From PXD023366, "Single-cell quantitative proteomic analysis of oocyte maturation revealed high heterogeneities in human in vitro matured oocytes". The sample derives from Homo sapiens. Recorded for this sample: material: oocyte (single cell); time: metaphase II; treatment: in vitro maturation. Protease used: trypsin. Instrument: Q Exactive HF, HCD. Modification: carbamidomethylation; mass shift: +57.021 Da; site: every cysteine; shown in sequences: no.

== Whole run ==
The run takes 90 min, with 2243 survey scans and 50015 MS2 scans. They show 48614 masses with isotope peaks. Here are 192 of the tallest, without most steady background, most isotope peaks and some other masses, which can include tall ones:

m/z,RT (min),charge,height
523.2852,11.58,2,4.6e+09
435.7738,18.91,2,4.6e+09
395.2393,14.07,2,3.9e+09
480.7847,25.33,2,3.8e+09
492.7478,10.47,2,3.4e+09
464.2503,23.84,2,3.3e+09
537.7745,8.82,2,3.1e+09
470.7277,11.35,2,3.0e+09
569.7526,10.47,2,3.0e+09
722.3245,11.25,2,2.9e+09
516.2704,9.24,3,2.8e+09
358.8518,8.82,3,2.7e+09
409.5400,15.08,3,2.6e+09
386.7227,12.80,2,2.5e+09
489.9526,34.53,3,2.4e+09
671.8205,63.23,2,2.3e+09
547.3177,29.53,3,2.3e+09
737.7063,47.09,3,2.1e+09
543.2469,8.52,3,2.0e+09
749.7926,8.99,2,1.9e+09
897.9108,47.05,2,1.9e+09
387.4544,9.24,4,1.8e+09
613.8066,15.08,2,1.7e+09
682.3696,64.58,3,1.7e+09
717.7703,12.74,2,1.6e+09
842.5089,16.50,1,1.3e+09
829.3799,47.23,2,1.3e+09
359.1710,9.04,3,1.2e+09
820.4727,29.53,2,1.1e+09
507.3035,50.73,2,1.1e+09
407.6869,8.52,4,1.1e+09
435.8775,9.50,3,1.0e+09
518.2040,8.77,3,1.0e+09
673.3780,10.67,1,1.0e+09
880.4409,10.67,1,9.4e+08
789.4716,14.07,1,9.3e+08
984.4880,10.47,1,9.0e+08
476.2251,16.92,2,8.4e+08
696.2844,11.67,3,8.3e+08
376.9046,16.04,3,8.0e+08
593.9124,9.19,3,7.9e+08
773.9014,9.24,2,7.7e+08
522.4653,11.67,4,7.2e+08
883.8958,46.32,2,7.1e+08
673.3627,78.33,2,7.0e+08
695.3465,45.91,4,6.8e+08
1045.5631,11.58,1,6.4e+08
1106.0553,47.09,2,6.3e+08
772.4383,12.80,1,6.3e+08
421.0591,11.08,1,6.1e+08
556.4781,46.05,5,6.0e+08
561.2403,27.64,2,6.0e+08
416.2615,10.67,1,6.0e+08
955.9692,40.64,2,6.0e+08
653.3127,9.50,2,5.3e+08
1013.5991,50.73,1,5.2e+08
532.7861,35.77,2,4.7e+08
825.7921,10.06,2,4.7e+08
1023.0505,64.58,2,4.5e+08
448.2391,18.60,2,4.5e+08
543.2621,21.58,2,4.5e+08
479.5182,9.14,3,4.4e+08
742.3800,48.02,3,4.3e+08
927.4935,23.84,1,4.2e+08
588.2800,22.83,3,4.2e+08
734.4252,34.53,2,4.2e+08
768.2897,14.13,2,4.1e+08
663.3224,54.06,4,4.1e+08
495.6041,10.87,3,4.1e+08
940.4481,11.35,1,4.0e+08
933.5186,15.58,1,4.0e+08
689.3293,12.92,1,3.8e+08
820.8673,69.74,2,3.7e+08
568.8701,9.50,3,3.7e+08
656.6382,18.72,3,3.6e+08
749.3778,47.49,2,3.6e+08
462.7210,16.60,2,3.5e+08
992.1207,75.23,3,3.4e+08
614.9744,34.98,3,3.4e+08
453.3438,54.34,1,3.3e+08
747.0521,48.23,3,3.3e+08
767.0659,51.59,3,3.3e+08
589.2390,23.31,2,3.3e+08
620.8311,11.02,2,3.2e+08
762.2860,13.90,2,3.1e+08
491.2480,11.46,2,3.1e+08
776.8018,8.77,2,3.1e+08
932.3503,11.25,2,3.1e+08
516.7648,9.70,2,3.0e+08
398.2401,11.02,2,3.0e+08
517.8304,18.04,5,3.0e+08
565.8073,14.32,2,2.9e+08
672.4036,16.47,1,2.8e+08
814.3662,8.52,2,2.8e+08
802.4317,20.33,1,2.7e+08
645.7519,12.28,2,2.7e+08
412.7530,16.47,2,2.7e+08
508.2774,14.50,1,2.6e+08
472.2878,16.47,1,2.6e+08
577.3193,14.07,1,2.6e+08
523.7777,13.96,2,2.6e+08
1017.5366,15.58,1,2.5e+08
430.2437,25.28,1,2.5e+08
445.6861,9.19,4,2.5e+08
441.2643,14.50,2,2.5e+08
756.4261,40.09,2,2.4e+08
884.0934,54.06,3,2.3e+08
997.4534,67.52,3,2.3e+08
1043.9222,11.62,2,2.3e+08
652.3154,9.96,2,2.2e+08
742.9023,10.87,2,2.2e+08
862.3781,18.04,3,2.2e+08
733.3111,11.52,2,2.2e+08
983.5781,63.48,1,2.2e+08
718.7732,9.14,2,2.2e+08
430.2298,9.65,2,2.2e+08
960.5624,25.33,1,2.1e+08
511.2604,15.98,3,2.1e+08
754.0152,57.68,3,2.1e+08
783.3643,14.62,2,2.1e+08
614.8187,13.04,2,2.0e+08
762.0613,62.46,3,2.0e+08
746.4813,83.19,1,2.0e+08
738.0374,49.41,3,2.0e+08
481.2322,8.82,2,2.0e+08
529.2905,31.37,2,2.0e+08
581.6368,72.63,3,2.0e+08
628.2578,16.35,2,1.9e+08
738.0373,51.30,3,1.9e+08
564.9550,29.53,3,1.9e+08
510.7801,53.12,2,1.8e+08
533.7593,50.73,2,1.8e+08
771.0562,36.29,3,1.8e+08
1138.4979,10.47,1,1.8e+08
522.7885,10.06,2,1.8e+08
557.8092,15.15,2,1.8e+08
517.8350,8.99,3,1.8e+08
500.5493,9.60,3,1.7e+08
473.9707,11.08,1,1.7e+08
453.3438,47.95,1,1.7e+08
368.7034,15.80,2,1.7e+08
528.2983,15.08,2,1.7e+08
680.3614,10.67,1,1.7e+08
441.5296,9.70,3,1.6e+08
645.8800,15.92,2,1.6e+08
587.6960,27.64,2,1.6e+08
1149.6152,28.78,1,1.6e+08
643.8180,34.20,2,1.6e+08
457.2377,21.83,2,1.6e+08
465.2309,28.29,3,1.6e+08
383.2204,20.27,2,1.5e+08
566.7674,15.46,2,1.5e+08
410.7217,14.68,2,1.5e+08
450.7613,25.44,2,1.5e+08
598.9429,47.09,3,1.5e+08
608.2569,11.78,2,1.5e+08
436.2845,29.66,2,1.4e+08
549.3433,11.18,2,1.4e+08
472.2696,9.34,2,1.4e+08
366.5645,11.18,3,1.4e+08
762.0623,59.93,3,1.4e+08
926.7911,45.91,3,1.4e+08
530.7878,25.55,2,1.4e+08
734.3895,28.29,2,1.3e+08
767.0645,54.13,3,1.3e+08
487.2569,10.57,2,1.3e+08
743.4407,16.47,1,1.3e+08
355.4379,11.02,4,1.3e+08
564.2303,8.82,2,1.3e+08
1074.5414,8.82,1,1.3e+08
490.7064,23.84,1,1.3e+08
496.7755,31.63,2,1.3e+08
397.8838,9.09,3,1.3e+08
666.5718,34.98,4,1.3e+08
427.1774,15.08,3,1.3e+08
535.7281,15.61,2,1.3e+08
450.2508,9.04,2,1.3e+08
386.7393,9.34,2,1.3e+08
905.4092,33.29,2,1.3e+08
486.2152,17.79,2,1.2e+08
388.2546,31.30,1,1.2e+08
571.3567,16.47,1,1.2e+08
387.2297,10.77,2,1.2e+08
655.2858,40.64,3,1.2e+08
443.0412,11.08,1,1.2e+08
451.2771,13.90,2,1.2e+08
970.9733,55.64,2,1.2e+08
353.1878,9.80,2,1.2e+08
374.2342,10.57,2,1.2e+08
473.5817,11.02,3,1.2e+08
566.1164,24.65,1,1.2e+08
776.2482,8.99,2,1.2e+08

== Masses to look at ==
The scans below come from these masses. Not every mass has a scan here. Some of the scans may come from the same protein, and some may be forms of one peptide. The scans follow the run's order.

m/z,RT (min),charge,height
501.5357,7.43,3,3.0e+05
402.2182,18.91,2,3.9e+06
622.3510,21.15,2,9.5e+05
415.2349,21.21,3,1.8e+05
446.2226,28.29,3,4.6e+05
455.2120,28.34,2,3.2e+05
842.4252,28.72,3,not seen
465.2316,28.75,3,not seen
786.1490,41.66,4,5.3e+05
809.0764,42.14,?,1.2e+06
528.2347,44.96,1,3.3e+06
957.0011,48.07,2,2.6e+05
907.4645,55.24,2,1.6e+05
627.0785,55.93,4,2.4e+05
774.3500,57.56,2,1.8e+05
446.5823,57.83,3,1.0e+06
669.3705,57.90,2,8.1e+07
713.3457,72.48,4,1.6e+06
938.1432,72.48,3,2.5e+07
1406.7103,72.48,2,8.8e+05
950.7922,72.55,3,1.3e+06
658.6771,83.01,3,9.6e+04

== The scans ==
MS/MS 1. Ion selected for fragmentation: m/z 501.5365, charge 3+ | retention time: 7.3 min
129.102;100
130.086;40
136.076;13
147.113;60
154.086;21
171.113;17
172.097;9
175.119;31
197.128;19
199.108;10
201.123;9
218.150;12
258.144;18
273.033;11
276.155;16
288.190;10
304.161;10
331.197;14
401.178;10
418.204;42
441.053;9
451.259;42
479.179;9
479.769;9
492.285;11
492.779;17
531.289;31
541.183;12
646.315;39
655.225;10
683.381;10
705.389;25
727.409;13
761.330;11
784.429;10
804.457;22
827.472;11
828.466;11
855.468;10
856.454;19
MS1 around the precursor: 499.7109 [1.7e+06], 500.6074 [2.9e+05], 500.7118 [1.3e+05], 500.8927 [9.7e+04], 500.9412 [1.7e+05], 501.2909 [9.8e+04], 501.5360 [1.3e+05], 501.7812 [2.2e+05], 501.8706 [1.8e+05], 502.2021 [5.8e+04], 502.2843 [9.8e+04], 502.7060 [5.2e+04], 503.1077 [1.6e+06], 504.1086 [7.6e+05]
Assignments:
175.119: y1
304.161: y2
401.178: y3-17
418.204: y3
531.289: y4
541.183: b5
646.315: y5
655.225: b6
Likeliest peptide: CGHGENSDDLNER
Certainty: very high
From: Phosphatidylinositol-3,5-bisphosphate 3-phosphatase MTMR3 (MTMR3, Q13615)

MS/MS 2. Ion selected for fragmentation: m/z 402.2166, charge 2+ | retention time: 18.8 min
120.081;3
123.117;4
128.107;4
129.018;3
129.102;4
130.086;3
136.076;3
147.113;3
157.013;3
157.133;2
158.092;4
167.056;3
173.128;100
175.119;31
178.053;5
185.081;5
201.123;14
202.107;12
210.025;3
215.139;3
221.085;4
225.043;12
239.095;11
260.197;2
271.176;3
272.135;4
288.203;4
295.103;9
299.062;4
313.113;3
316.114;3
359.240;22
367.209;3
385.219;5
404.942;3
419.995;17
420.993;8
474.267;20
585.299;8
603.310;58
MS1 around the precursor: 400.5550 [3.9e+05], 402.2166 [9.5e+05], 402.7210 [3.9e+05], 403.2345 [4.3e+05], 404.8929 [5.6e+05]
Assignments:
158.092: y1-17
173.128: a2
175.119: y1
201.123: b2
271.176: y2-17
288.203: y2
316.114: int EDA
359.240: y3
474.267: y4
585.299: y5-18
603.310: y5
Likeliest peptide: SLEDALR
Certainty: high
From: MICOS complex subunit MIC60 (IMMT, Q16891)

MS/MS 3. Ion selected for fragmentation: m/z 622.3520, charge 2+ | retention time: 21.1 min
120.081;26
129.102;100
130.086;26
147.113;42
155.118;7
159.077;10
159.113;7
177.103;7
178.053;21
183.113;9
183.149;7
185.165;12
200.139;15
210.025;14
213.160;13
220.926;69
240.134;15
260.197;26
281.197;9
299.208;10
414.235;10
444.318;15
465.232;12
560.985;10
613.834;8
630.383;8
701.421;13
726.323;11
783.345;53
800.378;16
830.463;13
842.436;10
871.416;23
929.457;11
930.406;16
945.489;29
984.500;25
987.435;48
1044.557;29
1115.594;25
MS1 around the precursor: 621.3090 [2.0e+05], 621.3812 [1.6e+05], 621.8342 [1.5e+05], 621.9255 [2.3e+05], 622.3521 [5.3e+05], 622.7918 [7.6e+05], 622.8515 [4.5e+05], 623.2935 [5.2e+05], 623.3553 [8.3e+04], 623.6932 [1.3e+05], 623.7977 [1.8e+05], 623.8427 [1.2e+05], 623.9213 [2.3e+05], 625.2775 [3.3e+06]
Assignments:
129.102: y1-18
130.086: y1-17
147.113: y1
183.113: b2-17
200.139: b2
260.197: y2
281.197: b3-18
299.208: b3
414.235: b4
444.318: y4
613.834: p-17(2+)
630.383: y6
701.421: y7
783.345: b8-17
800.378: b8
830.463: y8
871.416: b9
945.489: y9
984.500: b10
1044.557: y10
1115.594: y11
Likeliest peptide: KAVDEAADALLK
Certainty: very high
From: MICOS complex subunit MIC60 (IMMT, Q16891)

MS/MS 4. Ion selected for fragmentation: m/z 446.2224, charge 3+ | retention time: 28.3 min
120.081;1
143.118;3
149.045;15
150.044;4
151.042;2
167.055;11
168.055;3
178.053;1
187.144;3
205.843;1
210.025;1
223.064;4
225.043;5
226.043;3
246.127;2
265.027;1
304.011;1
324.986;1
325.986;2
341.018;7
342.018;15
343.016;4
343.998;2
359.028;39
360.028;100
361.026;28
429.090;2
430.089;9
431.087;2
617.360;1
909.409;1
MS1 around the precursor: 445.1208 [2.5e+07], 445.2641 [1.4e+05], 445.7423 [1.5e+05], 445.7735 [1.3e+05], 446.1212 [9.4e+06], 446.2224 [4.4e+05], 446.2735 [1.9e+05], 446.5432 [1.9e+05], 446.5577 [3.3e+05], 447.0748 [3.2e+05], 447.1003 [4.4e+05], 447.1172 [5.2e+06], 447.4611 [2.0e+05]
Assignments:
120.081: imm(F)
143.118: a2
909.409: y7
Likeliest peptide: AVASVTFDDFHK
Certainty: low
From: Major vault protein (MVP, Q14764), if the peptide is right

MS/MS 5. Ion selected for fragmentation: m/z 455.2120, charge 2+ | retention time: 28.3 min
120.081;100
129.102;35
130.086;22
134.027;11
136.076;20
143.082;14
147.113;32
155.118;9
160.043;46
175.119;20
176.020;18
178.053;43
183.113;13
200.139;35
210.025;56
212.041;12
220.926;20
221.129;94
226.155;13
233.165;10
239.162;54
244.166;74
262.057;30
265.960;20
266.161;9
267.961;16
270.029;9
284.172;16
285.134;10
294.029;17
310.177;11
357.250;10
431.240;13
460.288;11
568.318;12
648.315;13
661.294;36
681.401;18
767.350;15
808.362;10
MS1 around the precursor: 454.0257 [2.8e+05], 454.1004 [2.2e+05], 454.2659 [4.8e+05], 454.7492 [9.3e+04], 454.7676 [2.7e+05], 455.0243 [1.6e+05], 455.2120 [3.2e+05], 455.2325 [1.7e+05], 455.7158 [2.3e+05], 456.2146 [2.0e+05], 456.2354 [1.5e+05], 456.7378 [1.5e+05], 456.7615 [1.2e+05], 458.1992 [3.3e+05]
Assignments:
120.081: imm(F)
129.102: y1-18
130.086: y1-17
147.113: y1
221.129: a2
266.161: y2-18
284.172: y2
431.240: y3
661.294: y5
808.362: y6
Likeliest peptide: TFDDFHK
Certainty: very high
From: Major vault protein (MVP, Q14764)

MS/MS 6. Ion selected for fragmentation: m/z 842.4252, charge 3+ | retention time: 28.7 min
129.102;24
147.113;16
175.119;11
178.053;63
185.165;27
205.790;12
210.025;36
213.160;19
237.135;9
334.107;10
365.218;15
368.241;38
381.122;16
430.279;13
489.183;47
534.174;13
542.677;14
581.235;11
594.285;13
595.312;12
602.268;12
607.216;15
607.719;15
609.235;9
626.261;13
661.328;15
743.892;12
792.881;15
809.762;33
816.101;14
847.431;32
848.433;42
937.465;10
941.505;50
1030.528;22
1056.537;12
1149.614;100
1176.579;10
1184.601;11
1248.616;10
Assignments:
175.119: y1
368.241: b3-98
430.279: y4
661.328: y12(2+)
743.892: b14-98(2+)
792.881: b14(2+)
809.762: p-98(3+)
941.505: y9
1030.528: y20(2+)
1056.537: y10
1176.579: y22-17(2+)
1184.601: y11
Likeliest peptide: RKT(ph)PEASAIGLHQDPELGDAALR
Certainty: moderate
From: Phosphatidylinositol-3,5-bisphosphate 3-phosphatase MTMR3 (MTMR3, Q13615), if the peptide is right

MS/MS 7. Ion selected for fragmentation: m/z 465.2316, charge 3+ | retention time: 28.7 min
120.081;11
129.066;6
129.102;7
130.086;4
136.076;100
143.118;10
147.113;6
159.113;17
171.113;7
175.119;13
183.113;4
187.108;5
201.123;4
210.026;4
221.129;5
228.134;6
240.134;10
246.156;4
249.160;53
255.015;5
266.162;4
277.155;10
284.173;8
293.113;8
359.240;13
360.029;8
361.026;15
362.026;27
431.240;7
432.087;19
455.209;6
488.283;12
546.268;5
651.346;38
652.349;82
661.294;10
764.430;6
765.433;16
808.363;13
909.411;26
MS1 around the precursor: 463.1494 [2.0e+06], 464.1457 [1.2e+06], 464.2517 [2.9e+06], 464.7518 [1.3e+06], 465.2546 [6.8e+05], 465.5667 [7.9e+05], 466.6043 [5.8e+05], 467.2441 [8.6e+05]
Relative to scan 5, the neutral mass is about 484.26 Da heavier. The peaks in common include scan 5's y1, y2, y3, y5 and y6.
Assignments:
120.081: imm(F)
129.066: b2
129.102: y1-18
130.086: y1-17
147.113: y1
228.134: b3
266.162: y2-18
284.173: y2
431.240: y3
455.209: y7(2+)
546.268: y4
661.294: y5
808.363: y6
909.411: y7
Likeliest peptide: GAVASVTFDDFHK
Certainty: very high
From: Major vault protein (MVP, Q14764)

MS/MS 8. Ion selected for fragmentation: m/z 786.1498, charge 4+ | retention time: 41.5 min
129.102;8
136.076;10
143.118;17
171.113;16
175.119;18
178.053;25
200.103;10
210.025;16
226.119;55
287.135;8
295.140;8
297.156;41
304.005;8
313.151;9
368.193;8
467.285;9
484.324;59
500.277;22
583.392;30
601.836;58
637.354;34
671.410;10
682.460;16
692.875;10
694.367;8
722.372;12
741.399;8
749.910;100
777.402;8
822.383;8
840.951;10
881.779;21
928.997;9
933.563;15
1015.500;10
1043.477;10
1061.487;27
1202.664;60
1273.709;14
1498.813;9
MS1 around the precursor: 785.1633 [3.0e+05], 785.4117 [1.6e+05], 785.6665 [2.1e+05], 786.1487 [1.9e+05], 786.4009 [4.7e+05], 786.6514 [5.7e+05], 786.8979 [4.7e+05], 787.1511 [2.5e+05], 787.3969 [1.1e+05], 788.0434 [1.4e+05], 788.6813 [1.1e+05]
Assignments:
143.118: a2
171.113: b2
175.119: y1
200.103: int AQ
226.119: int PQ
287.135: int QSA
295.140: int SPQ-18
297.156: b4-18
313.151: int SPQ
368.193: int AQAP
467.285: y8(2+)
484.324: y4
500.277: y14(3+)
583.392: y5
601.836: y11(2+)
637.354: y12(2+)
682.460: y6
692.875: y13-17(2+)
694.367: y20(3+)
741.399: y14-17(2+)
749.910: y14(2+)
840.951: y16-17(2+)
881.779: y26(3+)
933.563: y8
1043.477: b12-18
1061.487: b12
1202.664: y11
1273.709: y12
1498.813: y14
Likeliest peptide: VASGPSPGEGISPQSAQAPQAPGDNHVVPVLR and a sodium ion in place of a proton (+21.982 Da), position not fixed by the fragments
Certainty: low
From: Major vault protein (MVP, Q14764), if the peptide is right

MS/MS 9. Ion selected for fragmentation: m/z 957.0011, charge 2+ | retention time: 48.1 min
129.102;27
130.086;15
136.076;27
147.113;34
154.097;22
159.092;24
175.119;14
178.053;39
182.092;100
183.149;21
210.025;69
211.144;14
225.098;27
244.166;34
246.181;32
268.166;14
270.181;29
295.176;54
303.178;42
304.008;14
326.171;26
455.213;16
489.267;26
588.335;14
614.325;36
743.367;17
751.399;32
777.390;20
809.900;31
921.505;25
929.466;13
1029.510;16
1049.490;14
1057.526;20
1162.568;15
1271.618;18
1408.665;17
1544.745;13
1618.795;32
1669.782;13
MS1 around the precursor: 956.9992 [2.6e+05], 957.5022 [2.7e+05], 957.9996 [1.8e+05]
Assignments:
175.119: y1
270.181: b3
303.178: y2
614.325: y5
743.367: y6
929.466: y8
1057.526: y9
1271.618: y11
1544.745: y14
Likeliest peptide: GLVVSSVDVQSVEPVDQR
Certainty: very high
From: Major vault protein (MVP, Q14764)

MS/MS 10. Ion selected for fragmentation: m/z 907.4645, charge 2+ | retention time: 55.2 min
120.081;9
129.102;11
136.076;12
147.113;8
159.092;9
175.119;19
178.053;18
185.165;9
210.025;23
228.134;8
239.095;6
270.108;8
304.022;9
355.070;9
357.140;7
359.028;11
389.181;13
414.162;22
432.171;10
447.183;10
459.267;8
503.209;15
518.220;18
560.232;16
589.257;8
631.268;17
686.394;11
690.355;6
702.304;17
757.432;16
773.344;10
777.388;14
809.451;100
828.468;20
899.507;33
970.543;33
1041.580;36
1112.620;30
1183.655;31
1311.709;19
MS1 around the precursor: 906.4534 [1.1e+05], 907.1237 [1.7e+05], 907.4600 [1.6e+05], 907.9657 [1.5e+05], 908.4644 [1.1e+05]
Assignments:
175.119: y1
228.134: int NL
270.108: b3-18
357.140: b4-18
414.162: b5-18
432.171: b5
459.267: y4
503.209: b6
560.232: b7
631.268: b8
686.394: y6
702.304: b9
757.432: y7
773.344: b10
828.468: y8
899.507: y9
970.543: y10
1041.580: y11
1112.620: y12
1183.655: y13
1311.709: y15
Likeliest peptide: (ac)-ASSSGAGAAAAAAAANLNAVR
Certainty: very high
From: Mitotic-spindle organizing protein 1 (MZT1, Q08AG7)

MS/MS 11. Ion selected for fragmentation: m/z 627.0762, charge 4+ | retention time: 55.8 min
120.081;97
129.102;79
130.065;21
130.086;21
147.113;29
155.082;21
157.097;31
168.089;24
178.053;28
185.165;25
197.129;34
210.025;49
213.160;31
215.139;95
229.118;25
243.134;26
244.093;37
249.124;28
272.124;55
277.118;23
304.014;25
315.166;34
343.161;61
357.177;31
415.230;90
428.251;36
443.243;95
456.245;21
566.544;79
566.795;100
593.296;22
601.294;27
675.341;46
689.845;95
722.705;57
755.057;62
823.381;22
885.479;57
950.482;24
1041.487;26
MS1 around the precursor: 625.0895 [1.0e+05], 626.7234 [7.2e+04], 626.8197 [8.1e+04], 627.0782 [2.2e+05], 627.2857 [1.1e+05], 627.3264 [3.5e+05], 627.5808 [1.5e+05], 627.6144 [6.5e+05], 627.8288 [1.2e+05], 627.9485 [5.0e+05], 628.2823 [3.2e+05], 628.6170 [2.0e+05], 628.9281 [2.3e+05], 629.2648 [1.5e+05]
Assignments:
129.102: y1-18
130.086: y1-17
147.113: y1
215.139: a2
243.134: b2
315.166: y3-18
443.243: y8(2+)
566.544: y21(4+)
566.795: y21(4+) M+1
593.296: y11(2+)
675.341: y6
722.705: y20(3+)
755.057: y21(3+)
885.479: y8
Likeliest peptide: ELPPGVEELLN(deam)KGQDPLADRGEK
Certainty: moderate
From: Major vault protein (MVP, Q14764), if the peptide is right

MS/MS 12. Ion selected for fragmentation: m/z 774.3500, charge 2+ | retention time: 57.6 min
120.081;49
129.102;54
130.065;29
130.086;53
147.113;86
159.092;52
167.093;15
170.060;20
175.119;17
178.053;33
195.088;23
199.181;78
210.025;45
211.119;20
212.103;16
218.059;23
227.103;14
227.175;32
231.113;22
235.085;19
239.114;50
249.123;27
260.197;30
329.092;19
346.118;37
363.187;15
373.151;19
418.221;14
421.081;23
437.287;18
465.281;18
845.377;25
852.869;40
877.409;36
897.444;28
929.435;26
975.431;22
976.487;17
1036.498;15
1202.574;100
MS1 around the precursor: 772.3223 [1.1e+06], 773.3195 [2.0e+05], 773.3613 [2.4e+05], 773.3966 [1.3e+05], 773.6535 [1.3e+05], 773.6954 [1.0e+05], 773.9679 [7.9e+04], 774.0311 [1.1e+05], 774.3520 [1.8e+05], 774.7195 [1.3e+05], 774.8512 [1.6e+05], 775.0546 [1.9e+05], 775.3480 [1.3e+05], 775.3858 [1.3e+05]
Assignments:
159.092: imm(W)
175.119: y1
218.059: b2
329.092: b3-17
346.118: b3
418.221: y3
877.409: y6
976.487: y7
1202.574: y9
Likeliest peptide: CGQPEVSWWGWR
Certainty: very high
From: Phosphatidylinositol-3,5-bisphosphate 3-phosphatase MTMR3 (MTMR3, Q13615)

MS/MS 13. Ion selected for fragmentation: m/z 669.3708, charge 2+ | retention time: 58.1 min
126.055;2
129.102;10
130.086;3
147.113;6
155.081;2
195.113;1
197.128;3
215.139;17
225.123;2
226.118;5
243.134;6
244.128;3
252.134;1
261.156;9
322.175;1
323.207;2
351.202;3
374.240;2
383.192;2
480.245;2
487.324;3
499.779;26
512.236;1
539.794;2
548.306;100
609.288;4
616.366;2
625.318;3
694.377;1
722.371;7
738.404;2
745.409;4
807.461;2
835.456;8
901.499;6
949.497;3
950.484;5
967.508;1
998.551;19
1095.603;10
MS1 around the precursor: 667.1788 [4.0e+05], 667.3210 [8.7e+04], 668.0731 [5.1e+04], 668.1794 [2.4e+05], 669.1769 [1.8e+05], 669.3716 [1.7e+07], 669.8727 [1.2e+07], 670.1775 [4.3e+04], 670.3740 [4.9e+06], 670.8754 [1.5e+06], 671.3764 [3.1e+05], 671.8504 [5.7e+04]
Assignments:
129.102: y1-18
130.086: y1-17
147.113: y1
155.081: int PG
195.113: int PP
215.139: a2
225.123: b2-18
243.134: b2
244.128: y2-17
252.134: int PPG
261.156: y2
322.175: b3-18
351.202: int PPGV
374.240: y3
383.192: int PGVE
480.245: int PPGVE
487.324: y4
499.779: y9(2+)
512.236: int PGVEE
539.794: y10-17(2+)
548.306: y10(2+)
609.288: int PPGVEE
616.366: y5
625.318: int PGVEEL
694.377: a7
722.371: b7
745.409: y6
901.499: y8
998.551: y9
1095.603: y10
Likeliest peptide: ELPPGVEELLNK
Certainty: very high
From: Major vault protein (MVP, Q14764)

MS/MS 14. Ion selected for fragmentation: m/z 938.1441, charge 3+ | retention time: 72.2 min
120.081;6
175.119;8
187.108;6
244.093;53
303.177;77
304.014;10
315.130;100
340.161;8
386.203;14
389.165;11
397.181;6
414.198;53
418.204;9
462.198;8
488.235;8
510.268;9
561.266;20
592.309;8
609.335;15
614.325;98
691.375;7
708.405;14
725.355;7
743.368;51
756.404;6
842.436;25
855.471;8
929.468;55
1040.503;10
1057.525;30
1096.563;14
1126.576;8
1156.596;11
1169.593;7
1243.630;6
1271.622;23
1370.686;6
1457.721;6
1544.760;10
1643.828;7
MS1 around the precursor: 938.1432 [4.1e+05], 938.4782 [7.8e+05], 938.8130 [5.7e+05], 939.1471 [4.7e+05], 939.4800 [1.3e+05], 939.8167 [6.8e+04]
Against scan 9, this peptide measures about 899.42 Da heavier. Shared peaks include that scan's y1, y2, y5, y6, y8, y9, y11 and y14. Shifted by that mass: scan 9's b3 to 1169.593 (b11 here).
Assignments:
120.081: imm(F)
175.119: y1
187.108: int VS
244.093: b2
303.177: y2
315.130: b3
340.161: int PQN
386.203: a4
389.165: int SSVD
397.181: int PQNG
414.198: b4
418.204: y3
510.268: int PQNGL
561.266: b5
609.335: int PQNGLV
614.325: y5
725.355: y6-18
743.368: y6
842.436: y7
929.468: y8
1040.503: y9-17
1057.525: y9
1126.576: y21(2+)
1156.596: y10
1169.593: b11
1271.622: y11
1370.686: y12
1457.721: y13
1544.760: y14
1643.828: y15
Likeliest peptide: DQAVFPQNGLVVSSVDVQSVEPVDQR
Certainty: very high
From: Major vault protein (MVP, Q14764)

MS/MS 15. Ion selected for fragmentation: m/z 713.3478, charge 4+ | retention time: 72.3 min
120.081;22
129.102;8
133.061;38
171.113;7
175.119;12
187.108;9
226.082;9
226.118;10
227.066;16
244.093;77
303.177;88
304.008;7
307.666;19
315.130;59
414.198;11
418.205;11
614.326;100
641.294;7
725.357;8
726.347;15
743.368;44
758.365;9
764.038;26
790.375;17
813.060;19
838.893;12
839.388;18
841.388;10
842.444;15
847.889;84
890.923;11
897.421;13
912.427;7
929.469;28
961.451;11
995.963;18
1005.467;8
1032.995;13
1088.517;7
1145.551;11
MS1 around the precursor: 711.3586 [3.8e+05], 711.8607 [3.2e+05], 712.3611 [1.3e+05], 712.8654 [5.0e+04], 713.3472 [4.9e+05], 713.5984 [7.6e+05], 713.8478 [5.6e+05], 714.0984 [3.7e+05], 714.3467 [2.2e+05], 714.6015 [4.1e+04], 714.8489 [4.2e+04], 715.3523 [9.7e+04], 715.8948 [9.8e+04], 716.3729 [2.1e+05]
Relative to scan 14, the neutral mass is about 37.95 Da heavier. The peaks in common include that scan's b4, y1, y2, y3, y5, y6, y7 and y8. Moved by the same mass, divided by the ion's charge: scan 14's y21(2+) to 1145.551.
Assignments:
120.081: imm(F)
171.113: int AV
175.119: y1
187.108: int VS
226.082: b2-18
226.118: int PQ
227.066: b2-17
244.093: b2
303.177: y2
307.666: y5(2+)
315.130: b3
414.198: b4
418.205: y3
614.326: y5
641.294: b6-17
725.357: y6-18
726.347: y6-17
743.368: y6
841.388: y15(2+)
842.444: y7
890.923: y16(2+)
929.469: y8
1032.995: y19(2+)
1088.517: y20-17(2+)
1145.551: y21(2+)
Likeliest peptide: DQAVFPQNGLVVSSVDVQSVEPVDQR plus a potassium ion in place of a proton (+37.956 Da), site not determined
Certainty: high
From: Major vault protein (MVP, Q14764)

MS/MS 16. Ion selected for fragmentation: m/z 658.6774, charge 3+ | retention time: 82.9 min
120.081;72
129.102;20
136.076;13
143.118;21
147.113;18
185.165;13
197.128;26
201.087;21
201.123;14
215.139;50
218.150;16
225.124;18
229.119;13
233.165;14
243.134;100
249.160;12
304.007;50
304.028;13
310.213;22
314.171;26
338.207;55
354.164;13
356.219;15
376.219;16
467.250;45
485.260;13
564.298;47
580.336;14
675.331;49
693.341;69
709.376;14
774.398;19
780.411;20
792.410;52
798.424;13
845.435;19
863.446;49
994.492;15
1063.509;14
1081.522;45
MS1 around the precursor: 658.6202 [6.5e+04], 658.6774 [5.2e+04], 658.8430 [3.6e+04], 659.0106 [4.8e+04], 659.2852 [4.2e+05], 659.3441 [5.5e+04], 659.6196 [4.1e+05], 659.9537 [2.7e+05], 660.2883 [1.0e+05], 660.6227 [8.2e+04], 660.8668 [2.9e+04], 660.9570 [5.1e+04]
Assignments:
129.102: y1-18
147.113: y1
201.087: int EA
201.123: y2-17
215.139: a2
218.150: y2
225.124: b2-18
229.119: int VE
243.134: b2
314.171: int LEA
338.207: b3-18
356.219: b3
376.219: y4
467.250: b4-18
485.260: b4
564.298: y6
580.336: b5-18
675.331: y7-18
693.341: y7
709.376: b6-18
774.398: y8-18
780.411: b7-18
792.410: y8
798.424: b7
845.435: y9-18
863.446: y9
994.492: y10
1063.509: y11
Likeliest peptide: ELLELEALS(-h2o)MAVESTGTAK
Certainty: moderate
Not ruled out: ELLELE(-h2o)ALSMAVESTGTAK, very low
From: Major vault protein (MVP, Q14764), if the peptide is right

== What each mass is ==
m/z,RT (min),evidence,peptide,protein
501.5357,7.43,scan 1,CGHGENSDDLNER,MTMR3
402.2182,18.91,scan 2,SLEDALR,IMMT
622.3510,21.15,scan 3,KAVDEAADALLK,IMMT
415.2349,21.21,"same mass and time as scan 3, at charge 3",KAVDEAADALLK,IMMT
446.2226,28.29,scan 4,AVASVTFDDFHK (uncertain),"MVP, if the peptide is right"
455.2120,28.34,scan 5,TFDDFHK,MVP
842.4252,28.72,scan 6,RKT(ph)PEASAIGLHQDPELGDAALR (uncertain),"MTMR3, if the peptide is right"
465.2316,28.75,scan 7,GAVASVTFDDFHK,MVP
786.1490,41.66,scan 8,"VASGPSPGEGISPQSAQAPQAPGDNHVVPVLR plus a sodium ion in place of a proton (+21.982 Da), site not determined (only a guess)","MVP, if the peptide is right"
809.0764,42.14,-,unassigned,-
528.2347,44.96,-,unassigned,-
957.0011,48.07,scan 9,GLVVSSVDVQSVEPVDQR,MVP
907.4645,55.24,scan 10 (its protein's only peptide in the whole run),(ac)-ASSSGAGAAAAAAAANLNAVR,MZT1 (rests on one peptide)
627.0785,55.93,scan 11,ELPPGVEELLN(deam)KGQDPLADRGEK (uncertain),"MVP, if the peptide is right"
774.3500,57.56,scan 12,CGQPEVSWWGWR,MTMR3
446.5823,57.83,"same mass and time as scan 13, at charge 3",ELPPGVEELLNK,MVP
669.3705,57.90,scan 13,ELPPGVEELLNK,MVP
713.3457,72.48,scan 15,"DQAVFPQNGLVVSSVDVQSVEPVDQR plus a potassium ion in place of a proton (+37.956 Da), site not determined",MVP
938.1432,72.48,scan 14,DQAVFPQNGLVVSSVDVQSVEPVDQR,MVP
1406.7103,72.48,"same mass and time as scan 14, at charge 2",DQAVFPQNGLVVSSVDVQSVEPVDQR,MVP
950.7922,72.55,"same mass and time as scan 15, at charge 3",DQAVFPQNGLVVSSVDVQSVEPVDQR with a potassium ion in place of a proton (+37.956 Da) (unlocalised),MVP
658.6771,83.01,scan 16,ELLELEALS(-h2o)MAVESTGTAK (uncertain),"MVP, if the peptide is right"

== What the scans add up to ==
- Scans 1 and 12: 2 peptides of Phosphatidylinositol-3,5-bisphosphate 3-phosphatase MTMR3 (MTMR3, Q13615). These scans cover residues 235-246 and 460-472 of its 1198 residues. Scan 6 may belong here too.
- Scans 2 and 3: 2 peptides of MICOS complex subunit MIC60 (IMMT, Q16891). These scans cover residues 223-229 and 286-297 of its 758 residues.
- Scans 5, 7, 9, 13, 14 and 15: 5 peptides of Major vault protein (MVP, Q14764). These scans cover residues 418-429, 581-593 and 624-649 of its 893 residues. Scans 4, 8, 11 and 16 may belong here too.